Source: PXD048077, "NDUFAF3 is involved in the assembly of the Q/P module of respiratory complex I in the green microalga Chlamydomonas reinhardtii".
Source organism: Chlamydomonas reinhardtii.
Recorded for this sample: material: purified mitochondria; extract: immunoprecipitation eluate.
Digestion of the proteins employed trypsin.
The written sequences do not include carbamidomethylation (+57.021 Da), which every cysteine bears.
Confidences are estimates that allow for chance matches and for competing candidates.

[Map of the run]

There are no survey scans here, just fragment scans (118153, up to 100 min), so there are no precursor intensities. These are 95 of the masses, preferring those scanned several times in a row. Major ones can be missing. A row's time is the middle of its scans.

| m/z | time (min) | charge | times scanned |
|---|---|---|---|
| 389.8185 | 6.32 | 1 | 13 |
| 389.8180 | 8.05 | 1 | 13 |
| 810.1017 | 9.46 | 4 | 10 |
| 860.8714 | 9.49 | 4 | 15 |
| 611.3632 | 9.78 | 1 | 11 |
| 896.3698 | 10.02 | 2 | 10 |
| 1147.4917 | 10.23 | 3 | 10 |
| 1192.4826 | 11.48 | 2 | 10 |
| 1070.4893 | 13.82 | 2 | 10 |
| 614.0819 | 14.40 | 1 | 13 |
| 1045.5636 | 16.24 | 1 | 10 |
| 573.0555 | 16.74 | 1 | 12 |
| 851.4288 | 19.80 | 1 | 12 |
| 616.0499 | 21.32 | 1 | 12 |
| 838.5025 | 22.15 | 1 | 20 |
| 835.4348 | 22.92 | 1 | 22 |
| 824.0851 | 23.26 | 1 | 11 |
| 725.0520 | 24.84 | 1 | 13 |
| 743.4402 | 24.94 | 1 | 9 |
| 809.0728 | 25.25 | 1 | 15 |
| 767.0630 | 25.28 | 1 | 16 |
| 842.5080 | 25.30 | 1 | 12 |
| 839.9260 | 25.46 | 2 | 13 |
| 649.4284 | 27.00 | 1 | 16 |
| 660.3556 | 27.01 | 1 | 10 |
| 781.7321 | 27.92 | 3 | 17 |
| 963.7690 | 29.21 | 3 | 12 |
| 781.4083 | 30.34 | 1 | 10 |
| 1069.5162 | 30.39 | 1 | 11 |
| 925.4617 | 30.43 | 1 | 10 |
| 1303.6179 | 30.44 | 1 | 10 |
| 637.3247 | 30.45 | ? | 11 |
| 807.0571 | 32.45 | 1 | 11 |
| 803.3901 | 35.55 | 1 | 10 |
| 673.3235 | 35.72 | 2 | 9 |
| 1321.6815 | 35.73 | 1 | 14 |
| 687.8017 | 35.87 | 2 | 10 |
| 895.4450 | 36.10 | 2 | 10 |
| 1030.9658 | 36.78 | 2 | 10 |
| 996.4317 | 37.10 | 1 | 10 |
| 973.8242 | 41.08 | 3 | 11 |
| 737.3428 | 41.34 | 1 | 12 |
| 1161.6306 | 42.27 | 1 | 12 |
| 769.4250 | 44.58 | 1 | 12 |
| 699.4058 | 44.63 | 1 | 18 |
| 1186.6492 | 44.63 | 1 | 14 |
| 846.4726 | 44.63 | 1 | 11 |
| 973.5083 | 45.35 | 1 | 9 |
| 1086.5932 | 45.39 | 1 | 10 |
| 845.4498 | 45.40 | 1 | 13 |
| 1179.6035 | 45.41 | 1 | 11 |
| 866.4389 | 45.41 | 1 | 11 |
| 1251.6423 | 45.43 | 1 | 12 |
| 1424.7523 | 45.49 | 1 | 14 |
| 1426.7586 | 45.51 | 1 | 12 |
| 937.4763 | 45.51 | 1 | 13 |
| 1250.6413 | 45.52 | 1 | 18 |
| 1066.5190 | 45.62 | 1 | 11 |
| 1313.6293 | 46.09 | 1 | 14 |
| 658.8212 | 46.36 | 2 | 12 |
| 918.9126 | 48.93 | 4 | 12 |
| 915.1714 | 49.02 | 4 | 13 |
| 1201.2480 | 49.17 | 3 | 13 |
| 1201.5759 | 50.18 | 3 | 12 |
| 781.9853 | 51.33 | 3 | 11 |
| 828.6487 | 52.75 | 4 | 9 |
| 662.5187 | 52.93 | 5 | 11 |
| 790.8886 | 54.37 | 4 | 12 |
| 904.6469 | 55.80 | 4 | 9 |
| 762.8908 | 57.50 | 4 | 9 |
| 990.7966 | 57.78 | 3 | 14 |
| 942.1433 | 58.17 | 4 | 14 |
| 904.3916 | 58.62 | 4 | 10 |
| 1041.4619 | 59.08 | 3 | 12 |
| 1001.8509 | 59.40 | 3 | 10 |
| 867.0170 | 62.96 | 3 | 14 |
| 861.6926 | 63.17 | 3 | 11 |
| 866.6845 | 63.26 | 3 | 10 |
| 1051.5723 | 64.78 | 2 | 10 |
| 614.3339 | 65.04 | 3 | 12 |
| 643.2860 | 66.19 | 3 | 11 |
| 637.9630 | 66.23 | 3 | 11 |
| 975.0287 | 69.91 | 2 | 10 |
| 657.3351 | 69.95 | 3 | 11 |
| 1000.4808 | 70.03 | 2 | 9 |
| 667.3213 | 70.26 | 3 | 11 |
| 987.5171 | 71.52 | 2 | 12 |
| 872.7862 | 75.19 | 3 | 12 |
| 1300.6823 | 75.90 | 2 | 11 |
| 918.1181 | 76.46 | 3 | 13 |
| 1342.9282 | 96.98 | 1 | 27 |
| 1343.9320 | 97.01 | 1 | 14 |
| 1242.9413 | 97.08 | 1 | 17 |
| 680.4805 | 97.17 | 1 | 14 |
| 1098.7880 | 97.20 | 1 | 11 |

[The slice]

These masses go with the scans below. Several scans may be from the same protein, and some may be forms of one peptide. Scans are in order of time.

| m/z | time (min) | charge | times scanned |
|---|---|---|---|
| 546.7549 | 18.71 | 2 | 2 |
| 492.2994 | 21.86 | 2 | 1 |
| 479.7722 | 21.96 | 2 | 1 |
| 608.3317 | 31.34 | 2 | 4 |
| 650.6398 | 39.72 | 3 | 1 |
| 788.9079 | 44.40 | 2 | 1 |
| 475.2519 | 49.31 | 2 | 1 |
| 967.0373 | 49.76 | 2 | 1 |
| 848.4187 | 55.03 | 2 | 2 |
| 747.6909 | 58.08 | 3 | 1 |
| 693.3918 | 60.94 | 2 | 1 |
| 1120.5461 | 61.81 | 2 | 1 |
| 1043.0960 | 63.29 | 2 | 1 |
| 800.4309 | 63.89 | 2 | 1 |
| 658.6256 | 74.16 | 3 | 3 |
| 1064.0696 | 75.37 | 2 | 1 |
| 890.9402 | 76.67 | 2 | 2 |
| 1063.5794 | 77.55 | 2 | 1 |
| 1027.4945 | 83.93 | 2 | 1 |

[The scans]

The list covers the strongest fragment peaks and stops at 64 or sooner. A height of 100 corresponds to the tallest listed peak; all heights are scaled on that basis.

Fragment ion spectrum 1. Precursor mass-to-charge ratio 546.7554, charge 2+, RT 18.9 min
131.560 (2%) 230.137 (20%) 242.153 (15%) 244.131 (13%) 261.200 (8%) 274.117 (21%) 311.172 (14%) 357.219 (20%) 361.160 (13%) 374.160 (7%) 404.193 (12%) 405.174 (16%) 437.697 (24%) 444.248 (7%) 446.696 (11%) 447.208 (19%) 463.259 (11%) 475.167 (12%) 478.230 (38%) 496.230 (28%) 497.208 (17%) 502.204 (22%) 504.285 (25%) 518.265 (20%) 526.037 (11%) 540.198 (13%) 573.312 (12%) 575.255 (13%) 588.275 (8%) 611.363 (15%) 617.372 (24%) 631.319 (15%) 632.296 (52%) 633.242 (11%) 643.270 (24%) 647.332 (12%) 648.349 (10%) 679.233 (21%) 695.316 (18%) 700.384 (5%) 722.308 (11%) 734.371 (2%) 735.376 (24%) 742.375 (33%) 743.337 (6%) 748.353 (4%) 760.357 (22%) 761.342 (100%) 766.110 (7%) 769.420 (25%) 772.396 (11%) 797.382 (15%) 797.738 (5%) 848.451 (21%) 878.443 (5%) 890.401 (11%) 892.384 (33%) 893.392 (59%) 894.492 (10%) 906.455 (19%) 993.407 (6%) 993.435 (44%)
Proposed sequence: VTMQ[Deamidated]NLN[Deamidated]DR
How sure: moderate
Next best: VTMQ[Deamidated]N[Deamidated]LNDR - very weak
Positional isomers that this scan does not fully resolve.
Explained peaks, taking the likeliest candidate: y3+ at 405.17 | y7-H2O++ at 437.70 | y7++ at 446.70 | y4+ at 518.27 | b5+ at 575.26 | y5+ at 632.30 | y6-H2O+ at 743.34 | y6+ at 761.34 | y7+ at 892.38 | y8+ at 993.44

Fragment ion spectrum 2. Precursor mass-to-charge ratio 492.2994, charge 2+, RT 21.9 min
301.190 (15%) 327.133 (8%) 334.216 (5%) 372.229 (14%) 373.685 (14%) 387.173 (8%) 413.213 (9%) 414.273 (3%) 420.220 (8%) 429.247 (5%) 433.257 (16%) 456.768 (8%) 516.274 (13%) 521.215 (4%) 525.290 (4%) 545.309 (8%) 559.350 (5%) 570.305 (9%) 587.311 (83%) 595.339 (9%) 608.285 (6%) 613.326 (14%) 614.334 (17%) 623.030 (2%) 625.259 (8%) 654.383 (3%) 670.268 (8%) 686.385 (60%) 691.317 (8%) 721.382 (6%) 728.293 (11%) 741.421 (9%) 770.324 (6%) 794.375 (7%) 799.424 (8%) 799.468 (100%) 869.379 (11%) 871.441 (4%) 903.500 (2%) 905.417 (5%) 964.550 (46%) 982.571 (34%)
Proposed sequence: AILVASGAGPK
How sure: very strong
Explained peaks: y3+ at 301.19 | y4+ at 372.23 | y5+ at 429.25 | y6+ at 516.27 | y7+ at 587.31 | y8+ at 686.39 | y9+ at 799.47

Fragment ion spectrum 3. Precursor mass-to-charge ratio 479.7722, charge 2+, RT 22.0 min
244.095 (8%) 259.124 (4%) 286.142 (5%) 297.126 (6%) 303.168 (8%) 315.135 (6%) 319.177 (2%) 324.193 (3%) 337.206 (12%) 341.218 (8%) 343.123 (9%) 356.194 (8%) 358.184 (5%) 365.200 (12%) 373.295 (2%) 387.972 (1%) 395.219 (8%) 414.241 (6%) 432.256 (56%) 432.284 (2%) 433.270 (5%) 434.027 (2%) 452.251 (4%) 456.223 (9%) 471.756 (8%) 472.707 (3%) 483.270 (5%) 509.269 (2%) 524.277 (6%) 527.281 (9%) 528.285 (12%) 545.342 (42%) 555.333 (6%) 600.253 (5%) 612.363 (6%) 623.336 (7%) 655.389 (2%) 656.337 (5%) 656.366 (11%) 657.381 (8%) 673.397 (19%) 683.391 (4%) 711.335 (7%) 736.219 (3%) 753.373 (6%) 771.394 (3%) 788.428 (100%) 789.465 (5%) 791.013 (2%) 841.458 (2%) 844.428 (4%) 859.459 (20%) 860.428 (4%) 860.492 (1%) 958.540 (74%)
Proposed sequence: VADQLLSGR
How sure: very strong
Explained peaks: DQ internal at 244.10 | b3+ at 286.14 | y3+ at 319.18 | y6++ at 337.21 | y4-H2O+ at 414.24 | y4+ at 432.26 | b5-H2O+ at 509.27 | b5+ at 527.28 | y5+ at 545.34 | b6-NH3+ at 623.34 | y6-H2O+ at 655.39 | y6-NH3+ at 656.37 | y6+ at 673.40 | y7-NH3+ at 771.39 | y7+ at 788.43 | y8-H2O+ at 841.46 | y8+ at 859.46 | prec+ at 958.54

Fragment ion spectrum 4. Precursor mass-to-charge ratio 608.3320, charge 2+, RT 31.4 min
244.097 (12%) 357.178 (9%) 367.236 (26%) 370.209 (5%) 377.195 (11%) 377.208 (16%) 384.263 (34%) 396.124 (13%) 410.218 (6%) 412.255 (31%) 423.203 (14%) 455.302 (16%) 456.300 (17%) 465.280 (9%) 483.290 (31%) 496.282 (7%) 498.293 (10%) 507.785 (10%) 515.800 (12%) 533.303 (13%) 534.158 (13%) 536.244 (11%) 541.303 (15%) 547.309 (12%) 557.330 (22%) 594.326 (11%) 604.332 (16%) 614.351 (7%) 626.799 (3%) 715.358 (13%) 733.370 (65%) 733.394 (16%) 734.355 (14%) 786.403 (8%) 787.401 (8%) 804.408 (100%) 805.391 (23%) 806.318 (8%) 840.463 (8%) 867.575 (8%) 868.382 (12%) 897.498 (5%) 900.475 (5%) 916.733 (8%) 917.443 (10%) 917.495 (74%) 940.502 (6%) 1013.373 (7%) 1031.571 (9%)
Proposed sequence: GGALLAEGGITEK
How sure: very strong
Explained peaks: EGGI internal at 357.18 | y3+ at 377.21 | a5+ at 384.26 | b5+ at 412.26 | b6-H2O+ at 465.28 | b6+ at 483.29 | y10++ at 515.80 | y5+ at 547.31 | b7-H2O+ at 594.33 | y6+ at 604.33 | y7-H2O+ at 715.36 | y7+ at 733.37 | y8-H2O+ at 786.40 | y8-H2O+ isotope at 787.40 | y8+ at 804.41 | y9-NH3+ at 900.48 | y9+ at 917.50 | b11+ at 940.50

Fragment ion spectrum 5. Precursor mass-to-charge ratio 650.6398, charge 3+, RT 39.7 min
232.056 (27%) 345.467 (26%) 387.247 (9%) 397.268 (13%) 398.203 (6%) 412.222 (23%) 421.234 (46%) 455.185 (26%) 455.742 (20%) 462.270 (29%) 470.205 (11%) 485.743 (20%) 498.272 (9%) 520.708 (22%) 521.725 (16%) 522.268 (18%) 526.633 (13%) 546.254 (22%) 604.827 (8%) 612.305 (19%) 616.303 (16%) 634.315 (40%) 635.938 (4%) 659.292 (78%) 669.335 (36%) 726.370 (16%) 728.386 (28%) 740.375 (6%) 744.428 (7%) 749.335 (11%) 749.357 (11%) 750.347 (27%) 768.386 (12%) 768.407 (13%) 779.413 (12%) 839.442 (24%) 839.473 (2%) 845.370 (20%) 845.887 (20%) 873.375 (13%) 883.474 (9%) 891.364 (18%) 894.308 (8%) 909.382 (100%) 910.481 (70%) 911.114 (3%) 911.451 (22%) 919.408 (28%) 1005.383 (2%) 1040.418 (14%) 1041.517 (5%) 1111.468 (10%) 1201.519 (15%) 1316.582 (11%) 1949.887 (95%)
Proposed sequence: IFAAHEVAAMCDPSMATK
How sure: strong
Explained peaks: y8++ at 455.19 | b9++ at 455.74 | y9++ at 520.71 | y6-H2O+ at 616.30 | y6+ at 634.32 | b6+ at 669.34 | y7+ at 749.36 | b7+ at 768.41 | b8+ at 839.44 | y16++ at 845.37 | y8-H2O+ at 891.36 | y8+ at 909.38 | b9+ at 910.48 | y9+ at 1040.42 | b10+ at 1041.52 | y10+ at 1111.47 | b12+ at 1316.58 | prec+ at 1949.89

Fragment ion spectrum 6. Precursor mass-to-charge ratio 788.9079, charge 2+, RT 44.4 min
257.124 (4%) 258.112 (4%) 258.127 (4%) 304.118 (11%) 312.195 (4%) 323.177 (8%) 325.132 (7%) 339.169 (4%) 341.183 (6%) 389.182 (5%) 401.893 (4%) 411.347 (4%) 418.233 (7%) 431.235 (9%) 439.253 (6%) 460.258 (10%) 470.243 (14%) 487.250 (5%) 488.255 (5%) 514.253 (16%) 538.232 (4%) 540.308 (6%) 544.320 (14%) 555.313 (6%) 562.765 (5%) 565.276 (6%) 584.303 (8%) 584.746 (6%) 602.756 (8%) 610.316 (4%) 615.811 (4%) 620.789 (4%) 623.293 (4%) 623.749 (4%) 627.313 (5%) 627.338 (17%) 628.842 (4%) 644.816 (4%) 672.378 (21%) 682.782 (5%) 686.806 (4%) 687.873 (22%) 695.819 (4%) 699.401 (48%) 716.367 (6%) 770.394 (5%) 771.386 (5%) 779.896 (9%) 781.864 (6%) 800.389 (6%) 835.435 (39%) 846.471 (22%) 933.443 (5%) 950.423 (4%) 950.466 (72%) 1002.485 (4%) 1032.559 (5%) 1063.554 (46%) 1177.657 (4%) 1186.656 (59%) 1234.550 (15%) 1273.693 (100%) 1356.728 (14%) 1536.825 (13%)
Proposed sequence: SDTPILDYQLQQR
How sure: very strong
Explained peaks: QQ internal at 257.12 | b3+ at 304.12 | y6++ at 418.23 | y3+ at 431.24 | PILD internal at 439.25 | b5+ at 514.25 | y4+ at 544.32 | b6+ at 627.34 | y10-NH3++ at 628.84 | y5+ at 672.38 | y11++ at 687.87 | prec-H2O++ at 779.90 | y6+ at 835.44 | y7-NH3+ at 933.44 | y7+ at 950.47 | y8+ at 1063.55 | y10+ at 1273.69 | y11-H2O+ at 1356.73

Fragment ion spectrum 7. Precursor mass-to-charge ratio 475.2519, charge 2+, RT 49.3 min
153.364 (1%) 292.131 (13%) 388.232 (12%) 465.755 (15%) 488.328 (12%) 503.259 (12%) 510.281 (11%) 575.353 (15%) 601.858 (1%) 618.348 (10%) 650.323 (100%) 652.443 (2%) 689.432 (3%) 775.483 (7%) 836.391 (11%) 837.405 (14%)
Proposed sequence: LWFDNVR
How sure: weak
Next best: IWFDNVR - weak
The I/L forms fit the peaks equally well.
Explained peaks, taking the likeliest candidate: y3+ at 388.23 | y4+ at 503.26 | y5+ at 650.32 | y6+ at 836.39

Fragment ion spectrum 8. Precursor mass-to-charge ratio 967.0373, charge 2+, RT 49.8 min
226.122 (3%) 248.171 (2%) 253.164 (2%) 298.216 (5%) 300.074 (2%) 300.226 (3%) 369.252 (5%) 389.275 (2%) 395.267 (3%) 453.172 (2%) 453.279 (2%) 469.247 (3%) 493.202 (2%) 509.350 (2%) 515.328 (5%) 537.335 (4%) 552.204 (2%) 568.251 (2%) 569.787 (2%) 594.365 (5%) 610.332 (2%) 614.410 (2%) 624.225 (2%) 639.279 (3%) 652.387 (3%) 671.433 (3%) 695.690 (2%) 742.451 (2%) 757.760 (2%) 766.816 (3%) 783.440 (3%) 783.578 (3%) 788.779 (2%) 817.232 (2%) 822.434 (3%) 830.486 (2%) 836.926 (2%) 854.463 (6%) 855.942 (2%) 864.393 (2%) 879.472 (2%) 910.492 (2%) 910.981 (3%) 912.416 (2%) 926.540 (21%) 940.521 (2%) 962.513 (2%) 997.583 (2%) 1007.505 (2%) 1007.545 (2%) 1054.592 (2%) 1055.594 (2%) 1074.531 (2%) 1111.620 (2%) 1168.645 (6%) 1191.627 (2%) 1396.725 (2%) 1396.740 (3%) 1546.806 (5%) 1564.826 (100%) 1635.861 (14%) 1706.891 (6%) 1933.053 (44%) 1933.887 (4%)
Proposed sequence: LLAAPAGGGGGGGAPSAGVAGVLR
How sure: very strong
Explained peaks: b3+ at 298.22 | b4+ at 369.25 | a6+ at 509.35 | y5+ at 515.33 | b6+ at 537.34 | b7+ at 594.37 | y6+ at 614.41 | y7+ at 671.43 | y8+ at 742.45 | b11+ at 822.43 | b12+ at 879.47 | y23++ at 910.49 | y10+ at 926.54 | y11+ at 997.58 | b14+ at 1007.55 | y12+ at 1054.59 | y12+ isotope at 1055.59 | y13+ at 1111.62 | y14+ at 1168.65 | b16+ at 1191.63 | y18+ at 1396.73 | b21+ at 1546.81 | y20+ at 1564.83 | y21+ at 1635.86 | y22+ at 1706.89

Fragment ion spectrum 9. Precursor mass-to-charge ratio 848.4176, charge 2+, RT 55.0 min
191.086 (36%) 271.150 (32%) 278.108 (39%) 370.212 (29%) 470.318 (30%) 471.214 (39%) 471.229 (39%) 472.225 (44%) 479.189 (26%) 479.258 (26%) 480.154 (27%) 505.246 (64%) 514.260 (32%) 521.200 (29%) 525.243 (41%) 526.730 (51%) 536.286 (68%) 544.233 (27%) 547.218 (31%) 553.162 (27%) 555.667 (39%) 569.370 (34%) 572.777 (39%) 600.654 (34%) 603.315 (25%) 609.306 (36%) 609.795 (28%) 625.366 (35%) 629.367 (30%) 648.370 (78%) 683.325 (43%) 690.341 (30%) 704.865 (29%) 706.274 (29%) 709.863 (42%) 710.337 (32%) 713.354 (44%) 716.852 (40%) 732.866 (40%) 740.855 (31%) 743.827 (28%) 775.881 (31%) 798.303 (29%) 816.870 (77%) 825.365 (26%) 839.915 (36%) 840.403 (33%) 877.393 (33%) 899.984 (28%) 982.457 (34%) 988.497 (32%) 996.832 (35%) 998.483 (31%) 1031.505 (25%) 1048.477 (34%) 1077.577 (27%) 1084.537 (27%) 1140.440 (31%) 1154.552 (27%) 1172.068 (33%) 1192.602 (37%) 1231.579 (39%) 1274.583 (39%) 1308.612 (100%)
Proposed sequence: YNQVDNKGELFGVNV
How sure: strong
Explained peaks: b2+ at 278.11 | b4+ at 505.25 | b10-NH3++ at 572.78 | y6+ at 648.37 | b12++ at 683.33 | y13++ at 709.86 | b13++ at 732.87 | prec-NH3++ at 839.92 | b9+ at 1048.48 | b11+ at 1308.61

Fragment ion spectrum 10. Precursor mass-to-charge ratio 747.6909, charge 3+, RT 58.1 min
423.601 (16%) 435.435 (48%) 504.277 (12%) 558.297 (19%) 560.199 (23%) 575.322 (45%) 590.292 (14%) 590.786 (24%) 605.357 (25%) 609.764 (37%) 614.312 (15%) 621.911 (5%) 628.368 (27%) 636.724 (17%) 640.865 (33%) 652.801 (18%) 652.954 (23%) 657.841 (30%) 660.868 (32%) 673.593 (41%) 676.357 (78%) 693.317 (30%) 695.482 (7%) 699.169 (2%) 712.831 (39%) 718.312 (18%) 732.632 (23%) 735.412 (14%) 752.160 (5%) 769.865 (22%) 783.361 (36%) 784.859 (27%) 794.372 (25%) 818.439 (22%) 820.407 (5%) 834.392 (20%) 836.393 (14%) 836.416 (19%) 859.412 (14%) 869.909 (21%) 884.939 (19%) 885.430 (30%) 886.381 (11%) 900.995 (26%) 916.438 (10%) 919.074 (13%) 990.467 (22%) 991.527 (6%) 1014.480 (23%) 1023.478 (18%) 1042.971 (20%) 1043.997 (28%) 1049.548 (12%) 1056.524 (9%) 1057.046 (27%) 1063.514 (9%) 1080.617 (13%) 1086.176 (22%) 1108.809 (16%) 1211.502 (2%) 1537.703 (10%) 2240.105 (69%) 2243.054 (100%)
Proposed sequence: GVGCVPIHN[Deamidated]LMEDAATAEISR
How sure: strong
Explained peaks: y4+ at 504.28 | y5-NH3+ at 558.30 | y5+ at 575.32 | b11++ at 590.29 | y6+ at 676.36 | b15++ at 783.36 | y8+ at 818.44 | b8+ at 820.41 | y15++ at 836.39 | y16++ at 884.94 | y9-NH3+ at 916.44 | b19++ at 990.47 | y18++ at 1014.48 | y19++ at 1042.97

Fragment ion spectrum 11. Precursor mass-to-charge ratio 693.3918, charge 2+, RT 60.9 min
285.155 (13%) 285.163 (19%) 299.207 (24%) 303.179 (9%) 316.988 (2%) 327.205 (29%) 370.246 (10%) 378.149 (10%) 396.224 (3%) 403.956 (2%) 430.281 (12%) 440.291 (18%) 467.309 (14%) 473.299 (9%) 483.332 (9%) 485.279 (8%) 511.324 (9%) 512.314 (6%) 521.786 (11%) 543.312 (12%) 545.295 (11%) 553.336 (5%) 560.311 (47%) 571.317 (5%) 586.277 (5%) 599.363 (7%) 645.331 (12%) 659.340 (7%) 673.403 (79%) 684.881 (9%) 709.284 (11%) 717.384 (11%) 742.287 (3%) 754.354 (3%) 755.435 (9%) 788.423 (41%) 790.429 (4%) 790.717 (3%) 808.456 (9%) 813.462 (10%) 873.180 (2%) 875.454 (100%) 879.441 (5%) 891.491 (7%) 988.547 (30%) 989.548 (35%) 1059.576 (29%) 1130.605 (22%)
Proposed sequence: AALAALSDLSGLQR
How sure: very strong
Explained peaks: a4+ at 299.21 | y2+ at 303.18 | b4+ at 327.21 | a6+ at 483.33 | b6+ at 511.32 | y10-NH3++ at 521.79 | y5+ at 560.31 | y6+ at 673.40 | prec-NH3++ at 684.88 | y7+ at 788.42 | b9-H2O+ at 808.46 | y8+ at 875.45 | y9+ at 988.55 | y9+ isotope at 989.55 | y10+ at 1059.58 | y11+ at 1130.61

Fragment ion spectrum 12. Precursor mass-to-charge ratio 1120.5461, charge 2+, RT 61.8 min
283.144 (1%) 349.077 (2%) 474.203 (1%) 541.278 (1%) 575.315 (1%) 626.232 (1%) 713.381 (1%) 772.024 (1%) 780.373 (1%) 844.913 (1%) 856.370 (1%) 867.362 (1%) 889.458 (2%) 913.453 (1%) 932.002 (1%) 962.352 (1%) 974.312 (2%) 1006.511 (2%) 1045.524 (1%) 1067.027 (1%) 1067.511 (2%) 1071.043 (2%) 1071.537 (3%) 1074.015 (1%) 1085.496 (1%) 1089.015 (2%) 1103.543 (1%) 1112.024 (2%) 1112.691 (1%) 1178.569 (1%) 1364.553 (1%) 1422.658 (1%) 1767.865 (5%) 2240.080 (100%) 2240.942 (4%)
Proposed sequence: GVGCVPIHNLMEDAATAEISR
How sure: weak
Explained peaks: y5+ at 575.32 | prec-NH3++ at 1112.02 | b11+ at 1178.57 | b13+ at 1422.66 | y16+ at 1767.87 | prec+ at 2240.08

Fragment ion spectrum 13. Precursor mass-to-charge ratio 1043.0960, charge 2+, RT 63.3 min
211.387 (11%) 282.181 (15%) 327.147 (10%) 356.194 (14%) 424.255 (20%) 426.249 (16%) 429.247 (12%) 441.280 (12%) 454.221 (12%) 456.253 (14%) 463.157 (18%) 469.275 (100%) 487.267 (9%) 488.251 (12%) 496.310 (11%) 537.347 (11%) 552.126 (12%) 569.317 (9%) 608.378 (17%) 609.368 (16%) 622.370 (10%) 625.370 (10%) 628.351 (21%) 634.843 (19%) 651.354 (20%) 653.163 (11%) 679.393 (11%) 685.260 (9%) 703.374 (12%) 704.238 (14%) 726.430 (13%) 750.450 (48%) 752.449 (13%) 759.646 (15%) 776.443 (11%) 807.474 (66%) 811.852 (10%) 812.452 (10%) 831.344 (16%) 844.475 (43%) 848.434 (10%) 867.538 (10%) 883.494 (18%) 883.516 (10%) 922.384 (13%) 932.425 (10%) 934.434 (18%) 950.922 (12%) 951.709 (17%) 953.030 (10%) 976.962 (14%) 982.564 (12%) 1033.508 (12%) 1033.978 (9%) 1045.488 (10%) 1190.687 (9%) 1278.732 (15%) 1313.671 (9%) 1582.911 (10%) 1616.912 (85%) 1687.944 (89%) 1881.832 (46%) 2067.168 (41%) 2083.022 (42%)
Proposed sequence: LAAAAAPALGPAQVAALAAGPQGK
How sure: strong
Explained peaks: PAL internal at 282.18 | y4+ at 429.25 | a6+ at 441.28 | b6+ at 469.28 | y7+ at 628.35 | b9+ at 750.45 | b10+ at 807.47 | y9+ at 812.45 | y19++ at 844.48 | y10+ at 883.49 | y11+ at 982.56 | y14+ at 1278.73 | b19-NH3+ at 1582.91 | y18+ at 1616.91 | y19+ at 1687.94

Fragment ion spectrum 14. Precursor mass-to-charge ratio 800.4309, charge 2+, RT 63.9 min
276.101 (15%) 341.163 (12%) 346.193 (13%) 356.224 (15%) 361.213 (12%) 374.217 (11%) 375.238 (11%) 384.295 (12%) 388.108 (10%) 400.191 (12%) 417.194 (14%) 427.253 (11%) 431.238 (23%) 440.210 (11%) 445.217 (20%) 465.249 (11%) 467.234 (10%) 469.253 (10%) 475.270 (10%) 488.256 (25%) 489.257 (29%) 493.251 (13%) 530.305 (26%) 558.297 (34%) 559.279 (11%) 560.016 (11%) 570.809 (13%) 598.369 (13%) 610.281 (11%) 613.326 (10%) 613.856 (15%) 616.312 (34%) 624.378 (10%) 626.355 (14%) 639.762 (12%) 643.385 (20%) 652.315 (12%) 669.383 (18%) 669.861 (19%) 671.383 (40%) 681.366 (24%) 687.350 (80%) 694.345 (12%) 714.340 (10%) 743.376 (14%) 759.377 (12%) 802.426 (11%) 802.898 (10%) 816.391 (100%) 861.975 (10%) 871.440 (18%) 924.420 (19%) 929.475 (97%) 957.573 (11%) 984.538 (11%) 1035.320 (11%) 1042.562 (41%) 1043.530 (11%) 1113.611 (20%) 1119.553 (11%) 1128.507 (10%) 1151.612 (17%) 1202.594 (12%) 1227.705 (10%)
Proposed sequence: LMELALLEAQGGAAGR
How sure: very strong
Explained peaks: y4+ at 374.22 | y9-NH3++ at 400.19 | ELAL internal at 427.25 | y5+ at 431.24 | y10++ at 465.25 | b4-H2O+ at 469.25 | y6+ at 488.26 | a5+ at 530.31 | b5+ at 558.30 | y13++ at 613.86 | y7+ at 616.31 | a6+ at 643.39 | y14-NH3++ at 669.86 | b6+ at 671.38 | y8+ at 687.35 | y9+ at 816.39 | y10+ at 929.48 | b9+ at 984.54 | y11+ at 1042.56 | y12+ at 1113.61 | b11-H2O+ at 1151.61

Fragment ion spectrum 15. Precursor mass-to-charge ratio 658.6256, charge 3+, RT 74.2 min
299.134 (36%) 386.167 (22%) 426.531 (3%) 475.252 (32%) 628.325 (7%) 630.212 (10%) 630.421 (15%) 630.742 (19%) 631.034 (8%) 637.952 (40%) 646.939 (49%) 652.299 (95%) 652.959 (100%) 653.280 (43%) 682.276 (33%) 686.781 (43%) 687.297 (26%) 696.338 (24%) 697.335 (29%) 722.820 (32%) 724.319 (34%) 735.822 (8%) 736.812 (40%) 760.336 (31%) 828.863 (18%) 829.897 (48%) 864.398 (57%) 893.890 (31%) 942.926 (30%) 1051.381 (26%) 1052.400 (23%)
Proposed sequence: unknown

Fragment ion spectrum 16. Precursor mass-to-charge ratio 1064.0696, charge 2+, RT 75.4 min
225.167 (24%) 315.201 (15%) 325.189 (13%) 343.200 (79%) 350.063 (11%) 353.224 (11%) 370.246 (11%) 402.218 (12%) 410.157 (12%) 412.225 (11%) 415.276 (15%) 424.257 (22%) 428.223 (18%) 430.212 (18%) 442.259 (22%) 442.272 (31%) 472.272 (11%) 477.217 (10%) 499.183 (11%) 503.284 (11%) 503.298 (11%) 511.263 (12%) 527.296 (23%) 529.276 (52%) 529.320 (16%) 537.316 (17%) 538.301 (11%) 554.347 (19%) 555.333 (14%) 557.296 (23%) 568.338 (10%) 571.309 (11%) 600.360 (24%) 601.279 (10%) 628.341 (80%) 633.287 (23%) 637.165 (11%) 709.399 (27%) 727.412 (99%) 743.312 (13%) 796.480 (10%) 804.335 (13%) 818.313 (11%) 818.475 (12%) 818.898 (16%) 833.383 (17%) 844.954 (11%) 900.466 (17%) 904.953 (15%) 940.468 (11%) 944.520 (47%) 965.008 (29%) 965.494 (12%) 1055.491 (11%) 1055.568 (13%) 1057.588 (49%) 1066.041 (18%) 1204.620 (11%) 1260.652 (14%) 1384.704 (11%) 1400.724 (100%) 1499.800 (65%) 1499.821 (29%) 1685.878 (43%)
Proposed sequence: VVTAAWVN[Deamidated]DLLAQELDQLK
How sure: strong
Explained peaks: VTAA internal at 343.20 | b4-H2O+ at 353.22 | y3-H2O+ at 370.25 | b5-H2O+ at 424.26 | TAAW internal at 430.21 | b5+ at 442.27 | y4+ at 503.28 | b6+ at 628.34 | b7-H2O+ at 709.40 | b7+ at 727.41 | y8+ at 944.52 | y17++ at 965.01 | prec-NH3++ at 1055.57 | y9+ at 1057.59 | y12+ at 1400.72 | y13+ at 1499.80 | y14+ at 1685.88

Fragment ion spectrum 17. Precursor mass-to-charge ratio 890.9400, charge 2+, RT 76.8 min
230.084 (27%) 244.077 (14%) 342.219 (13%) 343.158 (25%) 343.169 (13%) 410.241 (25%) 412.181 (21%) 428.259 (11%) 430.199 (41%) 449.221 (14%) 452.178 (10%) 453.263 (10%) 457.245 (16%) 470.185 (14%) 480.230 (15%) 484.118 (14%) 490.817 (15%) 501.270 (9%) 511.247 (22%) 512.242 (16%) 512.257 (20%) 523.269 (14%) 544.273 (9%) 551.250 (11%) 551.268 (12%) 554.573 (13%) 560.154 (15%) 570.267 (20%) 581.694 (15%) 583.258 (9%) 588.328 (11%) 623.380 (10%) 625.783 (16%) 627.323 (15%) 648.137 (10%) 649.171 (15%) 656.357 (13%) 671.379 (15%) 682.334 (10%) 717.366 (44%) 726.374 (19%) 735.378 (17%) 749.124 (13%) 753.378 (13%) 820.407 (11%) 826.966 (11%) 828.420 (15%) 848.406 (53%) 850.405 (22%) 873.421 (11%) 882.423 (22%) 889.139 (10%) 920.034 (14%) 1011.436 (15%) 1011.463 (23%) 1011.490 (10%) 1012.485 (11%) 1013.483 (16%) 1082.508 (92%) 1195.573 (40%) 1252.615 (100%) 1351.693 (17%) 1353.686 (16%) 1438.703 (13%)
Proposed sequence: DNLSVGLAYMENWLR
How sure: very strong
Explained peaks: b3+ at 343.16 | b4-H2O+ at 412.18 | b4+ at 430.20 | b5-H2O+ at 511.25 | b5-NH3+ at 512.24 | y4+ at 588.33 | b7-NH3+ at 682.33 | y5+ at 717.37 | b8-NH3+ at 753.38 | y6+ at 848.41 | prec-NH3++ at 882.42 | y7+ at 1011.46 | y8+ at 1082.51 | y9+ at 1195.57 | y10+ at 1252.62 | y11+ at 1351.69 | y12+ at 1438.70

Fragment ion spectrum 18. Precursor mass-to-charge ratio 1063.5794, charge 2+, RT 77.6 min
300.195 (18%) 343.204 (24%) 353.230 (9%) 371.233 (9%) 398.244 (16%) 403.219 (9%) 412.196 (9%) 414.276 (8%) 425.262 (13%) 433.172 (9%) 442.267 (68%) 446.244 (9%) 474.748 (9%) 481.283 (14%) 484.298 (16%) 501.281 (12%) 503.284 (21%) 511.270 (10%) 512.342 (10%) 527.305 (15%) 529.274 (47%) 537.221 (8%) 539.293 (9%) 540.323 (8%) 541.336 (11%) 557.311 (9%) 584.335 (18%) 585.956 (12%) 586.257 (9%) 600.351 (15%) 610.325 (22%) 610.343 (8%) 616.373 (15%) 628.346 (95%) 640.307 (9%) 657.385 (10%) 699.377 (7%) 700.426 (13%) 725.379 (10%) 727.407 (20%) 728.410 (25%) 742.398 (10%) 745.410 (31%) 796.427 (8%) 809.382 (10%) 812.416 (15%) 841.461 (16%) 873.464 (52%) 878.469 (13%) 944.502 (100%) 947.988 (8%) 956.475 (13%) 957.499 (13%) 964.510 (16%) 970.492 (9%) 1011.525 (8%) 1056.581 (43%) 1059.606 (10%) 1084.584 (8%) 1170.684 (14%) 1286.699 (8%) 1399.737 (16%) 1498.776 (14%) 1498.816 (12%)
Relative to scan 16, this peptide measures about 0.98 Da lighter. Recurring here: scan 16's b5+, b6+, b7+, y4+ and y8+. Shifted by that mass, divided by the ion's charge: scan 16's y12+ to 1399.74, y13+ to 1498.82, y17++ to 964.51.
Proposed sequence: VVTAAWVNDLLAQELDQLK
How sure: very strong
Explained peaks: b3+ at 300.20 | b4+ at 371.23 | b5+ at 442.27 | y4+ at 503.28 | a6+ at 600.35 | b6-H2O+ at 610.34 | y5+ at 616.37 | b6+ at 628.35 | b7+ at 727.41 | y6+ at 745.41 | b8+ at 841.46 | y7+ at 873.46 | y15++ at 878.47 | y8+ at 944.50 | b9+ at 956.48 | y17++ at 964.51 | y10+ at 1170.68 | y12+ at 1399.74 | y13+ at 1498.82

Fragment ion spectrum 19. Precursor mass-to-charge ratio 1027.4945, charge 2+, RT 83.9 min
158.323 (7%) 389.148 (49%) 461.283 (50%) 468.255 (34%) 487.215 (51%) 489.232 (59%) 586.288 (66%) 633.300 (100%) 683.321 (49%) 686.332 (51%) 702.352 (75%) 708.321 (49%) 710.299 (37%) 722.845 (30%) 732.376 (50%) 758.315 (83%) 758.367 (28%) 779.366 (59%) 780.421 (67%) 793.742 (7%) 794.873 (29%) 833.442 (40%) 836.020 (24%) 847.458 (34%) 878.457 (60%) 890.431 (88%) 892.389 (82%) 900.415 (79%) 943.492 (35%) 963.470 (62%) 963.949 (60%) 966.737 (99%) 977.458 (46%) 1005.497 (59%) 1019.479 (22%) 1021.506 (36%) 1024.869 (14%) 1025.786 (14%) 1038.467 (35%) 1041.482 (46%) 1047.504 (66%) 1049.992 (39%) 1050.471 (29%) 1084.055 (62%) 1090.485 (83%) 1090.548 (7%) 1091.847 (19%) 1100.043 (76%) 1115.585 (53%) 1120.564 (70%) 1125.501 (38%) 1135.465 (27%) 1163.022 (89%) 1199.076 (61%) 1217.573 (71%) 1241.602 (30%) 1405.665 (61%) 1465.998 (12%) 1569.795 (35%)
Proposed sequence: no reliable match

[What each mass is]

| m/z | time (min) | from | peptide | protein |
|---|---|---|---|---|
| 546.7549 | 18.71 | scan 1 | VTMQ[Deamidated]NLN[Deamidated]DR (site uncertain) | - |
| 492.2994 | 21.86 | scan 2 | AILVASGAGPK | RSP14 |
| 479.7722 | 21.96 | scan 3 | VADQLLSGR | Acyl-coenzyme A oxidase (A0A2K3D821) |
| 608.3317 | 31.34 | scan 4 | GGALLAEGGITEK | MS1 |
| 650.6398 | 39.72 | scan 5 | IFAAHEVAAMCDPSMATK | Acyl-coenzyme A oxidase (A0A2K3D821) |
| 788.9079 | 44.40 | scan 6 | SDTPILDYQLQQR | Acyl-coenzyme A oxidase (A0A2K3D821) |
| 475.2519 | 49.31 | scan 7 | LWFDNVR (I or L uncertain) | Acyl-coenzyme A oxidase (A0A2K3D821) |
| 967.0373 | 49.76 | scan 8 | LLAAPAGGGGGGGAPSAGVAGVLR | Acyl-coenzyme A oxidase (A0A2K3D821) |
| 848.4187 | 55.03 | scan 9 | YNQVDNKGELFGVNV | Acyl-coenzyme A oxidase (A0A2K3D821) |
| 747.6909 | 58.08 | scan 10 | GVGCVPIHN[Deamidated]LMEDAATAEISR | MS1 |
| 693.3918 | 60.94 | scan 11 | AALAALSDLSGLQR | Acyl-coenzyme A oxidase (A0A2K3D821) |
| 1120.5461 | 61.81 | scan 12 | GVGCVPIHNLMEDAATAEISR (uncertain) | MS1, if the peptide is right |
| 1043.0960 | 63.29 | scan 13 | LAAAAAPALGPAQVAALAAGPQGK | Acyl-coenzyme A oxidase (A0A2K3D821) |
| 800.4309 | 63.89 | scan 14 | LMELALLEAQGGAAGR | RSP14 |
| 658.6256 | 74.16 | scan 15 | unassigned | - |
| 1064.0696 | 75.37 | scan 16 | VVTAAWVN[Deamidated]DLLAQELDQLK | MS1 |
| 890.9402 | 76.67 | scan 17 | DNLSVGLAYMENWLR | MS1 |
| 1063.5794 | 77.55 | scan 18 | VVTAAWVNDLLAQELDQLK | MS1 |
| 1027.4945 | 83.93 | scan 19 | unassigned | - |

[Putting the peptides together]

- Scans 2 and 14: 2 peptides of Radial spoke protein 14 (RSP14, A8HNV0). These scans cover residues 170-185 and 334-344 of its 387 residues.
- Scans 3, 5, 6, 7, 8, 9, 11 and 13: 8 peptides of Acyl-coenzyme A oxidase (CHLRE_11g467350v5, A0A2K3D821). These scans cover residues 99-116, 256-262, 295-303, 337-349, 471-508, 573-596 and 669-683 of its 683 residues.
- Scans 4, 10, 16, 17 and 18: 4 peptides of Malate synthase (MS1, Q6X898). These scans cover residues 410-422, 426-461 and 479-497 of its 546 residues. Scan 12 may belong here too.